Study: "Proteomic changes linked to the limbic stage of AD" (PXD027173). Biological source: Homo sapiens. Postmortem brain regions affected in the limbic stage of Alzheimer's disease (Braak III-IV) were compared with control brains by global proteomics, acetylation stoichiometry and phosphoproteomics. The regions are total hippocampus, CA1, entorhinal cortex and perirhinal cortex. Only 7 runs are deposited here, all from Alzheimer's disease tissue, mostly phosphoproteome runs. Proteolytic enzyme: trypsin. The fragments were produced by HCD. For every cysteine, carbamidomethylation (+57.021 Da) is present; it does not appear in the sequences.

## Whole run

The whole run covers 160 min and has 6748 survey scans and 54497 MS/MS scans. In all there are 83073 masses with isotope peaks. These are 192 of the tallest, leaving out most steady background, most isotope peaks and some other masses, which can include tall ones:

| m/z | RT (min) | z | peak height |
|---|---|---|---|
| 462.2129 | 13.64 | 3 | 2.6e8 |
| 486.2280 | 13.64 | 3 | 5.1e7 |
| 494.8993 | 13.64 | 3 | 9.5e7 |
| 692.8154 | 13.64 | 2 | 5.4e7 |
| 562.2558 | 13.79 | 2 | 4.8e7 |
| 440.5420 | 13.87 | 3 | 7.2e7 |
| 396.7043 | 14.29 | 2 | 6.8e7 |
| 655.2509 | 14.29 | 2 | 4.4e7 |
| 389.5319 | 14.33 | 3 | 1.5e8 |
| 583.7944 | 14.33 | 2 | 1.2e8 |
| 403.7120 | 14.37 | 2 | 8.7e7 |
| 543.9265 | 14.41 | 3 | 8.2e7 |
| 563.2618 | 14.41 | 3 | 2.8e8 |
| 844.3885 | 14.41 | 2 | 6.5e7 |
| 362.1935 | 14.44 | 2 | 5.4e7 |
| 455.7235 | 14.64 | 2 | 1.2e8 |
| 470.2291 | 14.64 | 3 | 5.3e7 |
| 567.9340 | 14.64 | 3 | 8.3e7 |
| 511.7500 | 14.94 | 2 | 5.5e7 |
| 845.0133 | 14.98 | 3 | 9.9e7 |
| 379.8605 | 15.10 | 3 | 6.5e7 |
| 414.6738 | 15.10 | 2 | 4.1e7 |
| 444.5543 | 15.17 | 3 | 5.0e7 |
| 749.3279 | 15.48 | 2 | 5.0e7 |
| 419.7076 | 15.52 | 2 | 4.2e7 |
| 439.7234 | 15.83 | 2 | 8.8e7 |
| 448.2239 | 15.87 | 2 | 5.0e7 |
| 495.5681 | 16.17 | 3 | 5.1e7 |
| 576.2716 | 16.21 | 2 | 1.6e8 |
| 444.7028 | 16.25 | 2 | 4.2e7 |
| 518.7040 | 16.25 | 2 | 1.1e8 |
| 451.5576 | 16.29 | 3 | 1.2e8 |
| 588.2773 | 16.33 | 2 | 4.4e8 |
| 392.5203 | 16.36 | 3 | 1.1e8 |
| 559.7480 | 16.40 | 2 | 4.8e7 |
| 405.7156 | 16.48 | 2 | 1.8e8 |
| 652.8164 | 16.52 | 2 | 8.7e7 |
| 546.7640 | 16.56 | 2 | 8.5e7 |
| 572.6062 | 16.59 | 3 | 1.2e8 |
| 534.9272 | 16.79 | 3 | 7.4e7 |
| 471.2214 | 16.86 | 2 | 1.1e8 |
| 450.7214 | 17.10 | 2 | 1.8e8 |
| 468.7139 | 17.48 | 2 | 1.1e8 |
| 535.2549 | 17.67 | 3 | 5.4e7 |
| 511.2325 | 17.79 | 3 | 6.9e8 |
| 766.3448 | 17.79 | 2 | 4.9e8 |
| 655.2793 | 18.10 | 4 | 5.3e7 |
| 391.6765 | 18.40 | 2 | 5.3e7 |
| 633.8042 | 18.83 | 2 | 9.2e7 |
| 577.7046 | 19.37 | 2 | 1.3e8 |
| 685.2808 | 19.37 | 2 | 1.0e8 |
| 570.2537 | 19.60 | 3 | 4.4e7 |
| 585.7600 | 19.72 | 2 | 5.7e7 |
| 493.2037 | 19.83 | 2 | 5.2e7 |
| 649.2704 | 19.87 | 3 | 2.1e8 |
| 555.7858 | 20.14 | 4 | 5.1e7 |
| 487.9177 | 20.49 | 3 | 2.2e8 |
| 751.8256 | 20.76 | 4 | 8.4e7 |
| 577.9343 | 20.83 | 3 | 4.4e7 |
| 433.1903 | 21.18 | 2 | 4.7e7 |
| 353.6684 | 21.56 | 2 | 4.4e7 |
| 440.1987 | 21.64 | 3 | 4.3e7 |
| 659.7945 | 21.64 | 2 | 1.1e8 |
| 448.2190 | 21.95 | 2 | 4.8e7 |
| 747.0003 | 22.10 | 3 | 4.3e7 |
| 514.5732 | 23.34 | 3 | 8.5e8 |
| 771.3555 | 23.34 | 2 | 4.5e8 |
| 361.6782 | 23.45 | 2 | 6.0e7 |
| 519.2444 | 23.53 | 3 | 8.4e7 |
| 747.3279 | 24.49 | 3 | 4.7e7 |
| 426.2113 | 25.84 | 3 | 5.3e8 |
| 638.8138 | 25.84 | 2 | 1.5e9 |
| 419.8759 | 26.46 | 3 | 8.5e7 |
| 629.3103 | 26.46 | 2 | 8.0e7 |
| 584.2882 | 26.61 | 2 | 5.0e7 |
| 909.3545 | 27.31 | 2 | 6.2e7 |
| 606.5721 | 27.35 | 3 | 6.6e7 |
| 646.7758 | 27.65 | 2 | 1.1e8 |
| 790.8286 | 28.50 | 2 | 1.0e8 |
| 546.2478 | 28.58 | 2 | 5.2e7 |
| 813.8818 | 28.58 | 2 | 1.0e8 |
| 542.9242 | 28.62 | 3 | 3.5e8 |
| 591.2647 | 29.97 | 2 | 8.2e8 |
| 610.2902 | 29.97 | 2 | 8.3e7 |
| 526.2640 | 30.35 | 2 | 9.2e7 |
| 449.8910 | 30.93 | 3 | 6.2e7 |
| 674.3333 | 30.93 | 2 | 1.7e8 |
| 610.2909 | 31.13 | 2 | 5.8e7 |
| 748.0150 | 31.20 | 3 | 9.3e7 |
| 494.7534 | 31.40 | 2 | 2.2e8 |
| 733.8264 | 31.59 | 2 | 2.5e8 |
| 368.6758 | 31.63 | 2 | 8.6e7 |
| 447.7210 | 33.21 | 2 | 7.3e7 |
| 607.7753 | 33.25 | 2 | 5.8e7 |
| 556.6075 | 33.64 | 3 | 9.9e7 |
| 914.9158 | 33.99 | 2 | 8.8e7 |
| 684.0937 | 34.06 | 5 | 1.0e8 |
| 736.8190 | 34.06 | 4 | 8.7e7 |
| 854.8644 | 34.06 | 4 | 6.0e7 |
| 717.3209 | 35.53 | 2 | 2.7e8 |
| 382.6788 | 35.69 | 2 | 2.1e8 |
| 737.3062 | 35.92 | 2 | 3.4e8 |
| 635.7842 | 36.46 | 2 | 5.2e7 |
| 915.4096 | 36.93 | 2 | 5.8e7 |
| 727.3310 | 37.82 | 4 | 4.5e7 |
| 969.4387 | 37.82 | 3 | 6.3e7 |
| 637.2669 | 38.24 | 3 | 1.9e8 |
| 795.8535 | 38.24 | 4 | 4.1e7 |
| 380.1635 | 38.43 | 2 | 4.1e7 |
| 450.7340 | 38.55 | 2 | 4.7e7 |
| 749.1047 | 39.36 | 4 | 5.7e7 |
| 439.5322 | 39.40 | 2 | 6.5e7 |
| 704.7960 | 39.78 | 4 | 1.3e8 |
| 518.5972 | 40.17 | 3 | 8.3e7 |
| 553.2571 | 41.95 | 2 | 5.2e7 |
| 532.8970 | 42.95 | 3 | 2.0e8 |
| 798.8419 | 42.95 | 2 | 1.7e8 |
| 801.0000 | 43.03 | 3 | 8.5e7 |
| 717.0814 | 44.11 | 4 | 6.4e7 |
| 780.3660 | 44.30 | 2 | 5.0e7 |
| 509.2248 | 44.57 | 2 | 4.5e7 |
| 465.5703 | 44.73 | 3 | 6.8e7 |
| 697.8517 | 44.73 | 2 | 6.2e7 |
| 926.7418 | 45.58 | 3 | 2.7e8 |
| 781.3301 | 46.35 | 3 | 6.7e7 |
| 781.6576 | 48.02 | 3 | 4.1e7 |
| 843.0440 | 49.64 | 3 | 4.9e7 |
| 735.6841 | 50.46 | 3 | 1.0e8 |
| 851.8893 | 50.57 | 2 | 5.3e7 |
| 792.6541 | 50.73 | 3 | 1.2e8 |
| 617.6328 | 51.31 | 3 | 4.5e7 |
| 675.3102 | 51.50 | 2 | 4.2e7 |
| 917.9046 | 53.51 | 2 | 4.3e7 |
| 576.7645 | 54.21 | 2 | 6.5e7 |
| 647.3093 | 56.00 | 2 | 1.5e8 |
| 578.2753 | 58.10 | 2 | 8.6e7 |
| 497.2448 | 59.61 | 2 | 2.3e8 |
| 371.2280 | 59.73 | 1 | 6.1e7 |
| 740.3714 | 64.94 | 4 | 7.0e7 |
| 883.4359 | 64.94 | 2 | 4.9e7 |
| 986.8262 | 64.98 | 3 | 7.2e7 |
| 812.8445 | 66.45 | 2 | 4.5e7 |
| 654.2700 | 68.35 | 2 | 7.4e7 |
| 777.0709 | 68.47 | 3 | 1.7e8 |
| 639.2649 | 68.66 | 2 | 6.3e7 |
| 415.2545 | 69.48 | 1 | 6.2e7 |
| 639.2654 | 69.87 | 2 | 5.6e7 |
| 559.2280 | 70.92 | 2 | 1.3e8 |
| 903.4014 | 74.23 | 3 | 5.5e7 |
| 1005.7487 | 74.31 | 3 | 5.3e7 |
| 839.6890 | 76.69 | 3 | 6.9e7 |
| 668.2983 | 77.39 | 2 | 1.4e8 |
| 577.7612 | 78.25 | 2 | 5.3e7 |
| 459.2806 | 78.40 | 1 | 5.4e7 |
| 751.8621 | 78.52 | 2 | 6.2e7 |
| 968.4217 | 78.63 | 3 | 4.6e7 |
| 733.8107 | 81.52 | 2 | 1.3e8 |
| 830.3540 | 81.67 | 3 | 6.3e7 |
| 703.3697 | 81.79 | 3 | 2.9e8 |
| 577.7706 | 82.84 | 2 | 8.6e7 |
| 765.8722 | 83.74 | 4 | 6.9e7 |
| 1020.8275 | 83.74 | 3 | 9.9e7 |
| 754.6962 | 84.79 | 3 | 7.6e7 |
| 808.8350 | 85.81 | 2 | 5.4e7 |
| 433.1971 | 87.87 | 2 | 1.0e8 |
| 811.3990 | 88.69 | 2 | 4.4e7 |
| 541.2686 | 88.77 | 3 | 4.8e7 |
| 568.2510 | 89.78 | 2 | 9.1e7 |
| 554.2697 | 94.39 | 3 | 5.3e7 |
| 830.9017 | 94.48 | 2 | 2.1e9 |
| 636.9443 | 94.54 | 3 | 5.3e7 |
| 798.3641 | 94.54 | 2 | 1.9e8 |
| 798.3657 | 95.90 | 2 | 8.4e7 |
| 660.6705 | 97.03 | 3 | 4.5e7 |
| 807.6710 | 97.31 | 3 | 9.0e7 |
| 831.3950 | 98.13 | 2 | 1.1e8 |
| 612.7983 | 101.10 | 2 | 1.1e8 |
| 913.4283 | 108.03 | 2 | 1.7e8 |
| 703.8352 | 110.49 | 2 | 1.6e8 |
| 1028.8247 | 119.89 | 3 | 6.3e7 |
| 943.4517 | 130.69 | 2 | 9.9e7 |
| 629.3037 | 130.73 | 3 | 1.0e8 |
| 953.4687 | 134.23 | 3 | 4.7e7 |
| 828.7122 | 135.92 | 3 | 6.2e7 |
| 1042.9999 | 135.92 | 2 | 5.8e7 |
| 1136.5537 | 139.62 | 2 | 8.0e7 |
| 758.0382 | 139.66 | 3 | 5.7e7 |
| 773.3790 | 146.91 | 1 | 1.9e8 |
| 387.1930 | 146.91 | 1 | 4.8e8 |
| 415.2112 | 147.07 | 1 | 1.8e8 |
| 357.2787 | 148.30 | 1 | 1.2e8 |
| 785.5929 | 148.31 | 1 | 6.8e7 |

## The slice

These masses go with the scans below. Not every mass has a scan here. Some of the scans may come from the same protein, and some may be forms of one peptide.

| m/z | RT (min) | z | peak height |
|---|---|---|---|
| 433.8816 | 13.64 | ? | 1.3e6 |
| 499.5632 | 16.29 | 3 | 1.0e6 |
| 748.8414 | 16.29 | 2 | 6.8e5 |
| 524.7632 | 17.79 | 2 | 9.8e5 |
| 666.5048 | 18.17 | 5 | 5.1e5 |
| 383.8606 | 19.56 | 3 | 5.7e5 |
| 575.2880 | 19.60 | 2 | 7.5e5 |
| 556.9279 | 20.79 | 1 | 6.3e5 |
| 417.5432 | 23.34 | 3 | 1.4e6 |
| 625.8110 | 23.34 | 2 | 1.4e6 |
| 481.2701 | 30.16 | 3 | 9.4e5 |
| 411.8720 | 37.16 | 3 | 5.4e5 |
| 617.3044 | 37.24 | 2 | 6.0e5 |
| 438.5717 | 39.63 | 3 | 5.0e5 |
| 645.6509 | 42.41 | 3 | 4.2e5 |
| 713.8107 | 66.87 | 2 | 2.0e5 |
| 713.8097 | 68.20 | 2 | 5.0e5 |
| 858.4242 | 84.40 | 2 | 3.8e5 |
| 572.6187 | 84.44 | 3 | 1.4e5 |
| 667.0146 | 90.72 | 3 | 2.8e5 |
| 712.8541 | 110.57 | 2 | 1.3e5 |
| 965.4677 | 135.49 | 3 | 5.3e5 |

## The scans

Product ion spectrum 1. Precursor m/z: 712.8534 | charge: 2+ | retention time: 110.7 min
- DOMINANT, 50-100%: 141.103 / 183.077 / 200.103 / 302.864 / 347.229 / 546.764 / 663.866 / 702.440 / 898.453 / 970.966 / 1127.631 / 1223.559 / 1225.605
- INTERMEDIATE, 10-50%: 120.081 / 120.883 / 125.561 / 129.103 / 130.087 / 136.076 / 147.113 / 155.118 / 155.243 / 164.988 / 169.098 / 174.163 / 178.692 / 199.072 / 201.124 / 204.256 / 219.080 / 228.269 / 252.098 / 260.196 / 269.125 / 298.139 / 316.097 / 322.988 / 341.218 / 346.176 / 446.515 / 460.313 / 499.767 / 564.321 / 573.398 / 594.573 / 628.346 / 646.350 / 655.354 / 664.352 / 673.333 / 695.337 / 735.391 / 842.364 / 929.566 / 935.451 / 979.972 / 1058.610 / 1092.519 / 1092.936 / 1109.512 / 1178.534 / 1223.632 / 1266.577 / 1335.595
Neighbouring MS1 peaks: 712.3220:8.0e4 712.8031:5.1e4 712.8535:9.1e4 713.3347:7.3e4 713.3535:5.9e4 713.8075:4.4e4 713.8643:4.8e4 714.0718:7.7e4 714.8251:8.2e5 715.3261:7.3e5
Suggested sequence: AQS[Phospho]ENLELLSLK
Certainty: 99%
Explained peaks:
y(1)	147.11
y(2)	260.20
y(3)	347.23
y(4)	460.31
y(5)	573.40
y(6)	702.44
y(8)	929.57
y(9)	1058.61
y(10)	1225.61
b(2)	200.10
y(1)-H2O	129.10
y(1)-NH3	130.09
y(10)-H3PO4	1127.63
y(10)-H3PO4^2+	564.32
y(11)-H3PO4^2+	628.35
b(2)-NH3	183.08
b(3)-H3PO4	269.13
precursor-H3PO4^2+	663.87

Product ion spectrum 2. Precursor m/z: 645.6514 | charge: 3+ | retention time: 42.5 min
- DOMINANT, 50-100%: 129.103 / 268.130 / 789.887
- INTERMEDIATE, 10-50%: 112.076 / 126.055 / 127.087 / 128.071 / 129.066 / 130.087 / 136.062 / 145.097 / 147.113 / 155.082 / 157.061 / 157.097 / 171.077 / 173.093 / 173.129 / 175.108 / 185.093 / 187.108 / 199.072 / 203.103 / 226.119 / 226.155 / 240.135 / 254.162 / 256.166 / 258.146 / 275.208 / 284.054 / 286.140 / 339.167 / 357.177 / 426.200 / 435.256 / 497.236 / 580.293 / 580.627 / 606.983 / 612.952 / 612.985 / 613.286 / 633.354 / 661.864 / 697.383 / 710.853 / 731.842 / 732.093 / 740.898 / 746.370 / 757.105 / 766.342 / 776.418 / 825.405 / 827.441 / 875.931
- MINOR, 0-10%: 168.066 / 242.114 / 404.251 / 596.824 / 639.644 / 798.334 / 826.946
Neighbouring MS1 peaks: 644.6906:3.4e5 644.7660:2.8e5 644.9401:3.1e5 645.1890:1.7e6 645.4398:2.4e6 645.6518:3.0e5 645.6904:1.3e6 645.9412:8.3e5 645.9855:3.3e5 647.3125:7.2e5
Suggested sequence: [Acetyl]-AATASAGAGGIDGKPRTS[Phospho]PK
Certainty: 80%
Next best: [Acetyl]-AATASAGAGGIDGKPRT[Phospho]SPK, 10%
Explained peaks (top candidate):
y(1)	147.11
y(14)^2+	710.85
y(15)^2+	746.37
y(16)^2+	789.89
y(17)^2+	825.41
y(18)^2+	875.93
b(2)	185.09
b(3)	286.14
b(4)	357.18
y(1)-H2O	129.10
y(1)-NH3	130.09
y(2)-H2O	226.16
y(13)-H3PO4^2+	633.35
y(14)-H3PO4^2+	661.86
y(15)-H3PO4^2+	697.38
y(16)-H3PO4^2+	740.90
y(17)-H3PO4^2+	776.42
y(18)-H3PO4^2+	826.95
b(3)-H2O	268.13
b(4)-H2O	339.17
b(5)-H2O	426.20
b(6)-H2O	497.24
a(2)	157.10
a(3)	258.15
precursor-H2O^3+	639.64
internal AG	129.07
internal AT-CO	145.10
internal AT-H2O	155.08
internal AT	173.09
internal PR	254.16
y(18)-H3PO4^2+ isotope	827.44

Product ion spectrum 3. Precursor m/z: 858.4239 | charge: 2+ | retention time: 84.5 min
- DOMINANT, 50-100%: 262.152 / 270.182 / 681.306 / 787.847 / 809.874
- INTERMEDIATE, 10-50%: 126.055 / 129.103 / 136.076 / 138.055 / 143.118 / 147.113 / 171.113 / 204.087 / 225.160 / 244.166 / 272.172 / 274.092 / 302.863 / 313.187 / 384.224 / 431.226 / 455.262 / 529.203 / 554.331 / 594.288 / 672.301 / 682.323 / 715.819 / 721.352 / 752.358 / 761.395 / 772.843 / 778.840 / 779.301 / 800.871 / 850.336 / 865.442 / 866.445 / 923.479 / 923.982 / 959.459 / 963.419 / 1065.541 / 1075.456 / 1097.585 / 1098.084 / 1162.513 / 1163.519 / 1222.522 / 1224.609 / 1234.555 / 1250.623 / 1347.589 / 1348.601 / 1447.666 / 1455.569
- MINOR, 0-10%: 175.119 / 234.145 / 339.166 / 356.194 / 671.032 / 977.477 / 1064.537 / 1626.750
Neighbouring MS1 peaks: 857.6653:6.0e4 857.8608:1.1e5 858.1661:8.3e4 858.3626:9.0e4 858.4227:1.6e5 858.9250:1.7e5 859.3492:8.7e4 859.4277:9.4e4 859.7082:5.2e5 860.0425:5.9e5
Suggested sequence: AVVVNAAQLASYS[Phospho]QSK
Certainty: 90%
Next best: AVVVNAAQLASYSQS[Phospho]K, 10%
Explained peaks (top candidate):
y(1)	147.11
y(2)	234.15
y(4)	529.20
y(6)	779.30
y(7)	850.34
y(8)	963.42
y(10)	1162.51
y(12)	1347.59
b(2)	171.11
b(3)	270.18
b(6)	554.33
y(1)-H2O	129.10
y(4)-H3PO4	431.23
y(5)-H3PO4	594.29
y(7)-H3PO4	752.36
y(8)-H3PO4	865.44
y(10)-H3PO4	1064.54
a(2)	143.12
internal VVN	313.19
internal VNAA	356.19
internal VVNA	384.22
imm(Y)	136.08
y(8)-H3PO4 isotope	866.45

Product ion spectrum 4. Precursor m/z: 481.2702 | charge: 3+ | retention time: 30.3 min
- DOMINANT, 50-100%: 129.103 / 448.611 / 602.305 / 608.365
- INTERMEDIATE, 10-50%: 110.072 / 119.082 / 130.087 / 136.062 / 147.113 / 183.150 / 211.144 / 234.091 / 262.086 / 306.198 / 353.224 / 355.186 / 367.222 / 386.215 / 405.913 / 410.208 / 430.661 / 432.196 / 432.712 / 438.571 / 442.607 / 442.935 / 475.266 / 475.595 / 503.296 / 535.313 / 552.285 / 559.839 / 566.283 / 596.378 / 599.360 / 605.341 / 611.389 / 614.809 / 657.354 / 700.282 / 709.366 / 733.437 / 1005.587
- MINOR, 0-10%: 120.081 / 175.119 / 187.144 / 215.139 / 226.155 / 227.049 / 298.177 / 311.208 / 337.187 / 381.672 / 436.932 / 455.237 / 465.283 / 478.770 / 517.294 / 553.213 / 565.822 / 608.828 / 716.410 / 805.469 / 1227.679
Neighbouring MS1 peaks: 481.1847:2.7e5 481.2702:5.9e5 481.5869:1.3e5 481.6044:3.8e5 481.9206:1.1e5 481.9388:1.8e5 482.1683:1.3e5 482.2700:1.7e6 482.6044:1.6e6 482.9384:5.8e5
Suggested sequence: KPISLGHPGS[Phospho]LKK
Certainty: 99%
Explained peaks:
y(1)	147.11
y(6)	709.37
y(6)^2+	355.19
y(10)^2+	552.29
y(11)^2+	608.83
y(12)^2+	657.35
y(12)^3+	438.57
b(2)	226.16
b(6)	596.38
b(7)	733.44
b(7)^2+	367.22
y(1)-H2O	129.10
y(1)-NH3	130.09
y(6)-H3PO4	611.39
y(6)-H3PO4^2+	306.20
y(8)-H3PO4	805.47
y(10)-H3PO4	1005.59
y(10)-H3PO4^2+	503.30
y(11)-H3PO4^2+	559.84
y(12)-H3PO4^2+	608.37
b(7)-NH3	716.41
b(10)-H3PO4^2+	478.77
b(11)-H3PO4^2+	535.31
b(12)-H3PO4^2+	599.36
precursor-H3PO4^3+	448.61
precursor-H2O^3+	475.27
precursor-NH3^3+	475.60
internal PI-CO	183.15
internal PI	211.14
internal PIS	298.18
internal PISLGH	605.34
imm(H)	110.07

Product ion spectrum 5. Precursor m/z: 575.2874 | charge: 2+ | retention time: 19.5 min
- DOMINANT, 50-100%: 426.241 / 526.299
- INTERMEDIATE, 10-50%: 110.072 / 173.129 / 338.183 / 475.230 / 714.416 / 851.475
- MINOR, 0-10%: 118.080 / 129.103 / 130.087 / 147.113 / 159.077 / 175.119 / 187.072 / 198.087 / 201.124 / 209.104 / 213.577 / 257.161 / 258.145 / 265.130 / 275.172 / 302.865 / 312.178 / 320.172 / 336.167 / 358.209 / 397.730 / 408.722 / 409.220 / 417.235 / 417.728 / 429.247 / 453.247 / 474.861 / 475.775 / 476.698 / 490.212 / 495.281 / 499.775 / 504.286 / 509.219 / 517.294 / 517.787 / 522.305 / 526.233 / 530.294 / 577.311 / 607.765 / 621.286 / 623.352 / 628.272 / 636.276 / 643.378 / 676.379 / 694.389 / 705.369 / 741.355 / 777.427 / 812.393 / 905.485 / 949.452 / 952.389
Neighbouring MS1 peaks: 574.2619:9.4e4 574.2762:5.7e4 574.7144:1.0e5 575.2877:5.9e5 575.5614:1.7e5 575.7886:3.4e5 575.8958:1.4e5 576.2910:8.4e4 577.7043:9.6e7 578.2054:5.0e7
Suggested sequence: TVHAITAT[Phospho]QK
Certainty: 99%
Explained peaks:
y(1)	147.11
y(2)	275.17
y(5)	628.27
y(6)	741.36
y(7)	812.39
y(8)	949.45
y(8)^2+	475.23
b(2)	201.12
b(3)	338.18
b(4)	409.22
b(5)	522.31
b(6)	623.35
b(6)^2+	312.18
b(7)	694.39
y(1)-H2O	129.10
y(1)-NH3	130.09
y(2)-H2O	257.16
y(2)-NH3	258.15
y(3)-H3PO4	358.21
y(4)-H3PO4	429.25
y(5)-H3PO4	530.29
y(6)-H3PO4	643.38
y(7)-H3PO4	714.42
y(8)-H3PO4	851.48
y(8)-H3PO4^2+	426.24
y(9)-H3PO4^2+	475.78
b(3)-H2O	320.17
b(7)-H2O	676.38
b(8)-H3PO4	777.43
b(9)-H3PO4	905.49
b(9)-H3PO4^2+	453.25
a(2)	173.13
precursor-H3PO4^2+	526.30
internal HA	209.10
imm(H)	110.07

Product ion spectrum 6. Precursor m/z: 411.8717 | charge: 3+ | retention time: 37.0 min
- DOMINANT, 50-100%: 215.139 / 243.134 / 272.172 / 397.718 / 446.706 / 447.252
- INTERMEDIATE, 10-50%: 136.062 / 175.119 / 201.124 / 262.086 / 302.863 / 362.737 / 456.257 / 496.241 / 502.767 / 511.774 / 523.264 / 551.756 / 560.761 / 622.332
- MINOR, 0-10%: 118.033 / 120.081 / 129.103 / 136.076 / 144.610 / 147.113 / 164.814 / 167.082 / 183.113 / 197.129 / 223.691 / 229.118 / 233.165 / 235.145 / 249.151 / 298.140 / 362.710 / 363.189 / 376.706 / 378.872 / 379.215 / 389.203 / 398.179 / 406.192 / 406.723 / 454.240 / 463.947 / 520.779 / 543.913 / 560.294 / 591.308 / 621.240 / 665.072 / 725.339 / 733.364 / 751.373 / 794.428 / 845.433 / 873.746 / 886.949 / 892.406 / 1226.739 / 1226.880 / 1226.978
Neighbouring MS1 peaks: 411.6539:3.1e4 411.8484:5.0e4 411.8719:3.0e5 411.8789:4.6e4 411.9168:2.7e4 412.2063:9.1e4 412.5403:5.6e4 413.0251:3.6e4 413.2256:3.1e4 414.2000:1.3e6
Suggested sequence: LEVPAERS[Phospho]PR
Certainty: 99%
Explained peaks:
y(1)	175.12
y(2)	272.17
y(4)^2+	298.14
y(6)^2+	398.18
y(7)	892.41
y(7)^2+	446.71
y(8)^2+	496.24
y(9)^2+	560.76
b(2)	243.13
y(4)-H3PO4^2+	249.15
y(7)-H3PO4	794.43
y(7)-H3PO4^2+	397.72
y(8)-H3PO4^2+	447.25
y(9)-H3PO4^2+	511.77
y(9)-H2O^2+	551.76
a(2)	215.14
precursor-H3PO4^3+	379.22
precursor-NH3^3+	406.19
internal VP	197.13
internal EV-CO	201.12
internal EV	229.12
internal PAER	454.24
internal PAERS[Phospho]	621.24

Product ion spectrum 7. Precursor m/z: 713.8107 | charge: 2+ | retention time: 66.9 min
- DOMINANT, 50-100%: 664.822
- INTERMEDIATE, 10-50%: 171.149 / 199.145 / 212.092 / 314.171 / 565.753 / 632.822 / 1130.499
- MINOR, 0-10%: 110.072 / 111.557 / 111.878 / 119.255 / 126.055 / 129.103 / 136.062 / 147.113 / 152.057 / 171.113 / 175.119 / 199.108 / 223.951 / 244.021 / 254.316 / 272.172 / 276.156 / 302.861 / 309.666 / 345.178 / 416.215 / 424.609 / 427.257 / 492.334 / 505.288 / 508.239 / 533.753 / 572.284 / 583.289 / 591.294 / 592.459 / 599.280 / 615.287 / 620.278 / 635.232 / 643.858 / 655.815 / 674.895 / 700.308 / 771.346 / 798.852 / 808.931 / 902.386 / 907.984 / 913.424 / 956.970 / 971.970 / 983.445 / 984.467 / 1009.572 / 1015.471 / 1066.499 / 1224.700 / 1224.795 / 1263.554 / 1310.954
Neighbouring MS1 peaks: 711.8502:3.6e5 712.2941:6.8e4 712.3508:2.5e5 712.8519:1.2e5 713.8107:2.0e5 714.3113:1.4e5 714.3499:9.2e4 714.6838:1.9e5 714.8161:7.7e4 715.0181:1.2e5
Suggested sequence: VVDLMAHM[Oxidation]AS[Phospho]KE
Certainty: 98%
Explained peaks:
y(2)	276.16
b(2)	199.15
b(3)	314.17
b(4)	427.26
b(8)	913.42
b(9)	984.47
y(3)-H3PO4	345.18
y(4)-H3PO4	416.22
y(6)-H3PO4	700.31
y(7)-H3PO4	771.35
y(8)-H3PO4	902.39
y(9)-H3PO4	1015.47
y(9)-H3PO4^2+	508.24
y(10)-H3PO4	1130.50
y(10)-H3PO4^2+	565.75
y(11)-CH4SO	1263.55
y(11)-H3PO4^2+	615.29
b(11)-H3PO4^2+	591.29
a(2)	171.15
precursor-H3PO4^2+	664.82
imm(H)	110.07

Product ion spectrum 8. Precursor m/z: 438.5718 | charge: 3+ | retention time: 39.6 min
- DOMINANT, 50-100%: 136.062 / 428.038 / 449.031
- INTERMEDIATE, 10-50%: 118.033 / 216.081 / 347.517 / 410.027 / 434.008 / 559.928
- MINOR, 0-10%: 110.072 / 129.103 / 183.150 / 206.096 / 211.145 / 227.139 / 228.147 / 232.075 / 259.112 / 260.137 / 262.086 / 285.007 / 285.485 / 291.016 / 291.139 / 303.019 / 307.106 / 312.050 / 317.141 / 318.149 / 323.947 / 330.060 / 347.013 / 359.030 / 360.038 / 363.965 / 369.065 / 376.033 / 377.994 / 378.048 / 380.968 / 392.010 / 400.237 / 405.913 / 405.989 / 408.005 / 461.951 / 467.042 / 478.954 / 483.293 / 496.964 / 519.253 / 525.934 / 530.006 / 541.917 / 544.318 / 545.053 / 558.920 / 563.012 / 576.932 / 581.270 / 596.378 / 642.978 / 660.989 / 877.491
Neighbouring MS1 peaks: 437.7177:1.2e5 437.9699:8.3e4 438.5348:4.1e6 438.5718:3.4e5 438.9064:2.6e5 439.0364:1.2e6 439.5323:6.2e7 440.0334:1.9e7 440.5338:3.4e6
Compared with scan 4, this peptide measures about 128.10 Da lighter. Recurring here: that scan's b(6). Moved by the same mass, divided by the ion's charge: that scan's y(6) to 581.27 (y(5) here), y(6)^2+ to 291.14 (y(5)^2+ here).
Suggested sequence: KPISLGHPGS[Phospho]LK
Certainty: 90%
Explained peaks:
y(5)	581.27
y(5)^2+	291.14
b(6)	596.38
y(1)-H2O	129.10
y(5)-H3PO4	483.29
y(9)-H3PO4	877.49
y(11)-H3PO4^2+	544.32
b(10)-NH3^2+	519.25
precursor-H3PO4^3+	405.91
imm(H)	110.07

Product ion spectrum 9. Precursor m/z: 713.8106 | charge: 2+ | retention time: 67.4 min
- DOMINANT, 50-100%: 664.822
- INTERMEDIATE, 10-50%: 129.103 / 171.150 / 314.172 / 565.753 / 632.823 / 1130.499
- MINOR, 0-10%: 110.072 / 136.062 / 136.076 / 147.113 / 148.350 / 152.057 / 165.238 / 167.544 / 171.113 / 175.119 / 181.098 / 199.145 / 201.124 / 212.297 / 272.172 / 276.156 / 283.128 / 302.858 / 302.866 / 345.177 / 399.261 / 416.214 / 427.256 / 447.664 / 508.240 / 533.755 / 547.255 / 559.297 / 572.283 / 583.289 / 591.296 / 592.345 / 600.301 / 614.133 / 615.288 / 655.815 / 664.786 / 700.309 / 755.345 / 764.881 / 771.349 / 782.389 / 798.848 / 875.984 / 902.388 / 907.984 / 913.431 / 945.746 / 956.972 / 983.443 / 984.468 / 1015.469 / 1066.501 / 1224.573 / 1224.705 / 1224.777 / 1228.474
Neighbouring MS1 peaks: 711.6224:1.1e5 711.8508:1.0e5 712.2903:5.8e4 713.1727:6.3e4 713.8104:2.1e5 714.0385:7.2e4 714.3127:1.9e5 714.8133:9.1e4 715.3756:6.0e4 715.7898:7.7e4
Same precursor as scan 7. A modification may sit on another residue here, which would move the fragments between the two sites. The peaks in common include scan 7's b(2), b(3), b(4), b(8), b(9) and y(2).
Suggested sequence: VVDLM[Oxidation]AHMAS[Phospho]KE
Certainty: 80%
Next best: VVDLMAHM[Oxidation]AS[Phospho]KE, 15%
Explained peaks (top candidate):
y(2)	276.16
y(10)	1228.47
b(2)	199.15
b(3)	314.17
b(4)	427.26
b(7)	782.39
b(8)	913.43
b(9)	984.47
y(3)-H3PO4	345.18
y(4)-H3PO4	416.21
y(5)-H3PO4	547.26
y(7)-H3PO4	755.35
y(8)-H3PO4	902.39
y(9)-H3PO4	1015.47
y(9)-H3PO4^2+	508.24
y(10)-H3PO4	1130.50
y(10)-H3PO4^2+	565.75
y(11)-H3PO4^2+	615.29
b(11)-H3PO4^2+	591.30
a(2)	171.15
a(4)	399.26
precursor-H3PO4^2+	664.82
imm(H)	110.07

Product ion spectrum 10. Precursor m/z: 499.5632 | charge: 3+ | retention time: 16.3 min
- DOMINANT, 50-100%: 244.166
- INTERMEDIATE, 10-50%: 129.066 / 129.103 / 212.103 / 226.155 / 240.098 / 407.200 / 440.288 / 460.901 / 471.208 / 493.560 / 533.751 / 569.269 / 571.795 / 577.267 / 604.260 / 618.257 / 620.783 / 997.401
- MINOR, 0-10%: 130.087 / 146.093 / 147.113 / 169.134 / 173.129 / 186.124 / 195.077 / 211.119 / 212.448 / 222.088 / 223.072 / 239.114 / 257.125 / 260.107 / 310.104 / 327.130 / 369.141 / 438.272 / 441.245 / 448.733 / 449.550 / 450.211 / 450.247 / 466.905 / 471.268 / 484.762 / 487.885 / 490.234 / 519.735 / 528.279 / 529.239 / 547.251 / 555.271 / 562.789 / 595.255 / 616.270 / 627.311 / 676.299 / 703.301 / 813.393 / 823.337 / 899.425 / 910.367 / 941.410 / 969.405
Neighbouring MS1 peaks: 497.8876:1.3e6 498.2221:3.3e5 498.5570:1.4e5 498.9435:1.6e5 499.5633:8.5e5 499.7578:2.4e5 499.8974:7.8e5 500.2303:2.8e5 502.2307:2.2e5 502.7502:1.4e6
Suggested sequence: QQSSSSRES[Phospho]PVPK
Certainty: 85%
Next best: QQSSSS[Phospho]RESPVPK, 15%
Explained peaks (top candidate):
y(1)	147.11
y(2)	244.17
y(4)	440.29
y(8)^2+	490.23
y(9)^2+	533.75
y(10)^2+	577.27
y(11)^2+	620.78
b(2)	257.13
y(1)-H2O	129.10
y(1)-NH3	130.09
y(2)-H2O	226.16
y(8)-H3PO4^2+	441.25
y(9)-H3PO4^2+	484.76
y(10)-H3PO4^2+	528.28
y(11)-H3PO4^2+	571.80
y(12)-NH3^2+	676.30
b(2)-H2O	239.11
b(2)-NH3	240.10
b(3)-NH3	327.13
b(11)-H2O^2+	618.26
precursor-H3PO4^3+	466.91
precursor-H2O^3+	493.56

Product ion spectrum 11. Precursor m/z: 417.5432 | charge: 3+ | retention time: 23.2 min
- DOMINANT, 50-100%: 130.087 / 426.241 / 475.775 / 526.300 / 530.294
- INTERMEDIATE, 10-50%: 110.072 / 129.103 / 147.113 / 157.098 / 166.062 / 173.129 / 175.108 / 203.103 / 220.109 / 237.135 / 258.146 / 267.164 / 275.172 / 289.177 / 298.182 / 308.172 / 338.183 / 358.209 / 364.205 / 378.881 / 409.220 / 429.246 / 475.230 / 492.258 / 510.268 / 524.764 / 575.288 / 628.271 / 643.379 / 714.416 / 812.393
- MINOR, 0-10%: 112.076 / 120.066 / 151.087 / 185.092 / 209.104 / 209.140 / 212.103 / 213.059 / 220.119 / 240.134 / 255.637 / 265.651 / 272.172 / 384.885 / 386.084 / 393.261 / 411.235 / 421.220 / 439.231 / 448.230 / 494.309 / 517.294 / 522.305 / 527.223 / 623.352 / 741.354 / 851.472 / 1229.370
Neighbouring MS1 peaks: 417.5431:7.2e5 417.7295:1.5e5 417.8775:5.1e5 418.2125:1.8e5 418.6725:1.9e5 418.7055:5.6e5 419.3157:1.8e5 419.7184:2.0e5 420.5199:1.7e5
Against scan 5, the neutral mass is about 101.05 Da heavier. Shared peaks include scan 5's y(1), y(2), y(5), y(6), y(7) and y(8)^2+. Shifted by that mass: scan 5's b(3) to 439.23 (b(4) here), b(4) to 510.27 (b(5) here), b(5) to 623.35 (b(6) here).
Suggested sequence: TTVHAITAT[Phospho]QK
Certainty: 99%
Explained peaks:
y(1)	147.11
y(2)	275.17
y(4)	527.22
y(5)	628.27
y(6)	741.35
y(7)	812.39
y(8)^2+	475.23
y(9)^2+	524.76
y(10)^2+	575.29
b(2)	203.10
b(4)	439.23
b(4)^2+	220.12
b(5)	510.27
b(5)^2+	255.64
b(6)	623.35
y(1)-H2O	129.10
y(1)-NH3	130.09
y(2)-NH3	258.15
y(3)-H3PO4	358.21
y(4)-H3PO4	429.25
y(5)-H3PO4	530.29
y(5)-H3PO4^2+	265.65
y(6)-H3PO4	643.38
y(7)-H3PO4	714.42
y(8)-H3PO4	851.47
y(8)-H3PO4^2+	426.24
y(9)-H3PO4^2+	475.78
y(10)-H3PO4^2+	526.30
b(2)-H2O	185.09
b(4)-H2O	421.22
b(5)-H2O	492.26
a(2)	175.11
a(4)	411.24
precursor-H3PO4^3+	384.89
internal HA	209.10
internal VH-CO	209.14
internal VH	237.14
internal VHA	308.17
internal TVH	338.18
internal TVHA	409.22
imm(H)	110.07

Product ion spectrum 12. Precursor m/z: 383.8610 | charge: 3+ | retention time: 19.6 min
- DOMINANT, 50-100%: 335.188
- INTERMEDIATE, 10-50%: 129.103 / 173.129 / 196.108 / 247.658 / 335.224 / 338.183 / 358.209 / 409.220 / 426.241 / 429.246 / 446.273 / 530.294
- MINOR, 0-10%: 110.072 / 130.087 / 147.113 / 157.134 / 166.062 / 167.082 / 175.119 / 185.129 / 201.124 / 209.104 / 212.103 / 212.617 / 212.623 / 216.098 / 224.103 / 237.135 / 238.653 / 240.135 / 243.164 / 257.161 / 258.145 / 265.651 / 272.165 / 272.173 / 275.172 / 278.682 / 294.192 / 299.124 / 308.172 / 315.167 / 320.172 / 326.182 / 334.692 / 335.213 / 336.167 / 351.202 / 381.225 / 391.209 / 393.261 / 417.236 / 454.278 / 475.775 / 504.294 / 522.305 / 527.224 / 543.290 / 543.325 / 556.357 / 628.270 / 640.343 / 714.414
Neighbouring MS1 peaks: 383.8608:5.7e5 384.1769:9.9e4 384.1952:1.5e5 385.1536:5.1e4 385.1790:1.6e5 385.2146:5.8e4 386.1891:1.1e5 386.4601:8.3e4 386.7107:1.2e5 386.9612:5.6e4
The same neutral mass as scan 5, in a different charge state and at about the same time. Shared peaks include that scan's b(2), b(3), b(4), b(5), y(1), y(2) and y(5).
Suggested sequence: TVHAITAT[Phospho]QK
Certainty: 98%
Explained peaks:
y(1)	147.11
y(2)	275.17
y(4)	527.22
y(5)	628.27
b(2)	201.12
b(3)	338.18
b(4)	409.22
b(5)	522.31
y(1)-H2O	129.10
y(1)-NH3	130.09
y(2)-H2O	257.16
y(2)-NH3	258.15
y(3)-H3PO4	358.21
y(4)-H3PO4	429.25
y(5)-H3PO4	530.29
y(5)-H3PO4^2+	265.65
y(7)-H3PO4	714.41
y(8)-H3PO4^2+	426.24
y(9)-H3PO4^2+	475.78
b(3)-H2O	320.17
b(4)-H2O	391.21
b(4)-H2O^2+	196.11
b(5)-H2O	504.29
a(2)	173.13
a(4)	381.23
precursor-H3PO4^3+	351.20
internal VHA	308.17
imm(H)	110.07

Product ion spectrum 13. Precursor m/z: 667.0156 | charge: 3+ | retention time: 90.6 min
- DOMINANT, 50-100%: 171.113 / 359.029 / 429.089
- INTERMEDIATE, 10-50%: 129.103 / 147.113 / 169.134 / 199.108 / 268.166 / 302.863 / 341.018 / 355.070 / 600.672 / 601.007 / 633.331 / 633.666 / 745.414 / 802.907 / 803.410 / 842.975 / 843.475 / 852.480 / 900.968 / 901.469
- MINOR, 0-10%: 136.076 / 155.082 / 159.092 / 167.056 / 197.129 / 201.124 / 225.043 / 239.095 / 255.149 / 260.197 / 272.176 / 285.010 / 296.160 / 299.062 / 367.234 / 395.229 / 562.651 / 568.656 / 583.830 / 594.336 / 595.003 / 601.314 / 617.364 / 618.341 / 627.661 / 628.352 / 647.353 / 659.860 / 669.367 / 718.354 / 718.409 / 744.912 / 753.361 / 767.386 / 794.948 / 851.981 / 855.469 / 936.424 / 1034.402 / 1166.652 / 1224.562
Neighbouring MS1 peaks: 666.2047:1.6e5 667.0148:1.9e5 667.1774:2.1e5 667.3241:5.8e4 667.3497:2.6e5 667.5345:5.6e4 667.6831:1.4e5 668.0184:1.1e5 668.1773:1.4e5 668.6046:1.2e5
Suggested sequence: TPPVAVTS[Phospho]PITHTAQSALK
Certainty: 98%
Explained peaks:
y(1)	147.11
y(2)	260.20
y(6)	617.36
y(7)	718.41
y(8)	855.47
y(11)	1166.65
y(11)^2+	583.83
y(14)^2+	767.39
y(15)^2+	802.91
y(17)^2+	900.97
y(18)^3+	633.33
b(2)	199.11
b(3)	296.16
b(4)	395.23
y(1)-H2O	129.10
y(4)-NH3^2+	201.12
y(12)-H3PO4^2+	618.34
y(17)-H3PO4^2+	851.98
b(14)-H2O^2+	718.35
a(2)	171.11
a(3)	268.17
a(4)	367.23
y(15)^2+ isotope	803.41
y(17)^2+ isotope	901.47

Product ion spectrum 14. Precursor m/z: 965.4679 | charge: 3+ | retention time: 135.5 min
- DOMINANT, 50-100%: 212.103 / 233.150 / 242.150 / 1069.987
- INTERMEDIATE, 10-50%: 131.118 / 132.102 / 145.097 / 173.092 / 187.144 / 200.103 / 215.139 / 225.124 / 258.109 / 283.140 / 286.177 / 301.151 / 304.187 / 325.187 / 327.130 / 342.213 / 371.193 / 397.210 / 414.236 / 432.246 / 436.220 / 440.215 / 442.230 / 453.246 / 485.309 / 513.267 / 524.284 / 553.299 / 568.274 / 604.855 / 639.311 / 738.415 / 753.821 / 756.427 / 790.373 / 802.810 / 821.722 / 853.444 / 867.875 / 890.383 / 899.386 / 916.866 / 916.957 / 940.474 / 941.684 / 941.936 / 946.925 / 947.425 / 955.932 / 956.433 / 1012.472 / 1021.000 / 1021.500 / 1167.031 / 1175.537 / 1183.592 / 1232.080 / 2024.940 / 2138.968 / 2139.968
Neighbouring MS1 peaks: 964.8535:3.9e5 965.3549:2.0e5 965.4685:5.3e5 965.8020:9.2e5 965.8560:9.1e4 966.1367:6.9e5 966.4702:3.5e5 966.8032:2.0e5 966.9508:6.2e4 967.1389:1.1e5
Suggested sequence: LQEAANYIES[Phospho]PDRETILDPNLQATL
Certainty: 95%
Explained peaks:
y(1)	132.10
y(2)	233.15
y(3)	304.19
y(4)	432.25
y(7)	756.43
b(2)	242.15
b(3)	371.19
b(4)	442.23
b(5)	513.27
b(7)	790.37
b(15)^2+	899.39
b(16)^2+	955.93
b(17)^2+	1012.47
b(18)	2138.97
b(18)^2+	1069.99
b(20)^2+	1175.54
b(21)^2+	1232.08
y(2)-H2O	215.14
y(3)-H2O	286.18
y(4)-H2O	414.24
y(7)-H2O	738.42
y(8)-H2O	853.44
b(2)-NH3	225.12
b(15)-H2O^2+	890.38
b(16)-H2O^2+	946.93
b(16)-NH3^2+	947.43
b(18)-H3PO4^2+	1021.00
b(20)-NH3^2+	1167.03
internal AT-CO	145.10
internal AT	173.09
internal QA	200.10
internal PN	212.10
internal QE	258.11
internal QAT-H2O	283.14
internal QAT	301.15
internal PNL	325.19
internal DPN	327.13
internal LDPN	440.22
internal PNLQ	453.25
internal PNLQA	524.28
b(16)^2+ isotope	956.43
b(18)-H3PO4^2+ isotope	1021.50
b(18) isotope	2139.97

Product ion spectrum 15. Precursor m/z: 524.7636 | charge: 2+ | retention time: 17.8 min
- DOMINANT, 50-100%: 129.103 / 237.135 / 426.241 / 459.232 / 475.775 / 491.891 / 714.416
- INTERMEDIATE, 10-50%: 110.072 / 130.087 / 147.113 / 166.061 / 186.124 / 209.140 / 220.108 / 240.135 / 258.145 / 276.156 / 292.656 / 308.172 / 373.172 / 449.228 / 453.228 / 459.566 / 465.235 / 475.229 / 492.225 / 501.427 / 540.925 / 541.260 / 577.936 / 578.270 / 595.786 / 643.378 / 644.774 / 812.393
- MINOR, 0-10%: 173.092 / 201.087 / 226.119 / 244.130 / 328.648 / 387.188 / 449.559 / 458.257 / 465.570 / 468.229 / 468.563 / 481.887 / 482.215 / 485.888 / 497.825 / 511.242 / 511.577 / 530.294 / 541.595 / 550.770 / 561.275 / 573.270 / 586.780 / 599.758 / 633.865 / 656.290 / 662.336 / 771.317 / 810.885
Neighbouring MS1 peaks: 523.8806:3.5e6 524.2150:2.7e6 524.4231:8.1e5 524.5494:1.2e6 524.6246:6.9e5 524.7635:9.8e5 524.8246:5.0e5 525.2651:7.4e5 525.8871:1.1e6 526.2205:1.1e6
Compared with scan 5, the neutral mass is about 101.05 Da lighter. Recurring here: that scan's y(1), y(7) and y(8)^2+. Shifted by that mass: scan 5's b(3) to 237.14 (b(2) here), b(4) to 308.17 (b(3) here).
Suggested sequence: VHAIT[Phospho]ATQK
Certainty: 70%
Next best: VHAITAT[Phospho]QK, 30%
Explained peaks (top candidate):
y(1)	147.11
y(7)	812.39
y(8)^2+	475.23
b(2)	237.14
b(3)	308.17
y(1)-H2O	129.10
y(1)-NH3	130.09
y(2)-NH3	258.15
y(5)-H3PO4	530.29
y(6)-H3PO4	643.38
y(7)-H3PO4	714.42
y(8)-H3PO4^2+	426.24
a(2)	209.14
precursor-H3PO4^2+	475.78
imm(H)	110.07

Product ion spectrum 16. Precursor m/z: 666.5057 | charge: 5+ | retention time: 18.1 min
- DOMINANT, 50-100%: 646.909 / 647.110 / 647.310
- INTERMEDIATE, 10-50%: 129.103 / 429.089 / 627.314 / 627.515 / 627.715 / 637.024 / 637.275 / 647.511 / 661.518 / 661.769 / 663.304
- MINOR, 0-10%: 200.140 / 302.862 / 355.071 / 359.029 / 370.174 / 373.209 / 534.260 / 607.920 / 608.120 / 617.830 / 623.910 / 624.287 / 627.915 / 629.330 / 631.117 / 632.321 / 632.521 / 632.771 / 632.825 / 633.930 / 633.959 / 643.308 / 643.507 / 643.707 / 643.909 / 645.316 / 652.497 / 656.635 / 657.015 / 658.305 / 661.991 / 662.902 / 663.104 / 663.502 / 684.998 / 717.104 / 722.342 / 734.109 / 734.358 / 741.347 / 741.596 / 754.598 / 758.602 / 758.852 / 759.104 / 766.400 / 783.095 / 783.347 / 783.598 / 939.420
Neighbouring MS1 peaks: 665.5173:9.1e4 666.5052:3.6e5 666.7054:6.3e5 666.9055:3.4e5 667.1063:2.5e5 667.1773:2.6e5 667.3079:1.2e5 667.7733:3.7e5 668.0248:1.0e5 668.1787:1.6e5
Suggested sequence: none found

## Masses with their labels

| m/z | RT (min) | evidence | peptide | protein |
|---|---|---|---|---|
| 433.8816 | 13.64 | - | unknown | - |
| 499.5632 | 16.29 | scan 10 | QQSSSSRES[Phospho]PVPK (site uncertain) | RASAL2 (or a close relative) |
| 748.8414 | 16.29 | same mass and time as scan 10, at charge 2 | QQSSSSRES[Phospho]PVPK (site uncertain) | RASAL2 (or a close relative) |
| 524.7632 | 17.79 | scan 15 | VHAIT[Phospho]ATQK (site uncertain) | GAPDH |
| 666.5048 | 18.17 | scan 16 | unknown | - |
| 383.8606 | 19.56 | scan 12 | TVHAITAT[Phospho]QK | GAPDH |
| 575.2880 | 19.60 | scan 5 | TVHAITAT[Phospho]QK | GAPDH |
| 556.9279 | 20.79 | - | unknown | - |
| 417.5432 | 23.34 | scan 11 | TTVHAITAT[Phospho]QK | GAPDH |
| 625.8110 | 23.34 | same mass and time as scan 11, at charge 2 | TTVHAITAT[Phospho]QK | GAPDH |
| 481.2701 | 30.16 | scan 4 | KPISLGHPGS[Phospho]LKK | NAV1 |
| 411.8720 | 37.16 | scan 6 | LEVPAERS[Phospho]PR | RASAL2 |
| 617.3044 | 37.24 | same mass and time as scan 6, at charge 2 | LEVPAERS[Phospho]PR | RASAL2 |
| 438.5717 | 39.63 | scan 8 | KPISLGHPGS[Phospho]LK | NAV1 |
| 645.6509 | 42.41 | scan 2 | [Acetyl]-AATASAGAGGIDGKPRTS[Phospho]PK (site uncertain) | SLC25A11 |
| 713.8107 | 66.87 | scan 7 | VVDLMAHM[Oxidation]AS[Phospho]KE | GAPDH |
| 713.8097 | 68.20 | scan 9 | VVDLM[Oxidation]AHMAS[Phospho]KE (site uncertain) | GAPDH |
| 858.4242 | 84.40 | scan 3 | AVVVNAAQLASYS[Phospho]QSK (site uncertain) | SLC25A11 |
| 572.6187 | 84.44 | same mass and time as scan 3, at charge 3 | AVVVNAAQLASYS[Phospho]QSK (site uncertain) | SLC25A11 |
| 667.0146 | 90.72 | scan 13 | TPPVAVTS[Phospho]PITHTAQSALK | NAV1 |
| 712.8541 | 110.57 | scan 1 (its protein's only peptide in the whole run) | AQS[Phospho]ENLELLSLK | HYCC1 (rests on one peptide) |
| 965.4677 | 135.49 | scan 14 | LQEAANYIES[Phospho]PDRETILDPNLQATL | NAV1 |

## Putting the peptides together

- Scans 2 and 3: 2 peptides of Mitochondrial 2-oxoglutarate/malate carrier protein (SLC25A11, Q02978). These scans cover residues 2-21 and 191-206 of its 314 residues.
- Scans 4, 8, 13 and 14: 4 peptides of Neuron navigator 1 (NAV1, Q8NEY1). These scans cover residues 519-531, 534-552 and 1853-1877 of its 1877 residues.
- Scans 5, 7, 9, 11, 12 and 15: 4 peptides of Glyceraldehyde-3-phosphate dehydrogenase (GAPDH, P04406). These scans cover residues 176-186 and 324-335 of its 335 residues.
- Scans 6 and 10: 2 peptides of Isoform 2 of Ras GTPase-activating protein nGAP (RASAL2, Q9UJF2-2). These scans cover residues 152-161 and 1061-1073 of its 1280 residues. 1 of the peptides could also come from a close relative.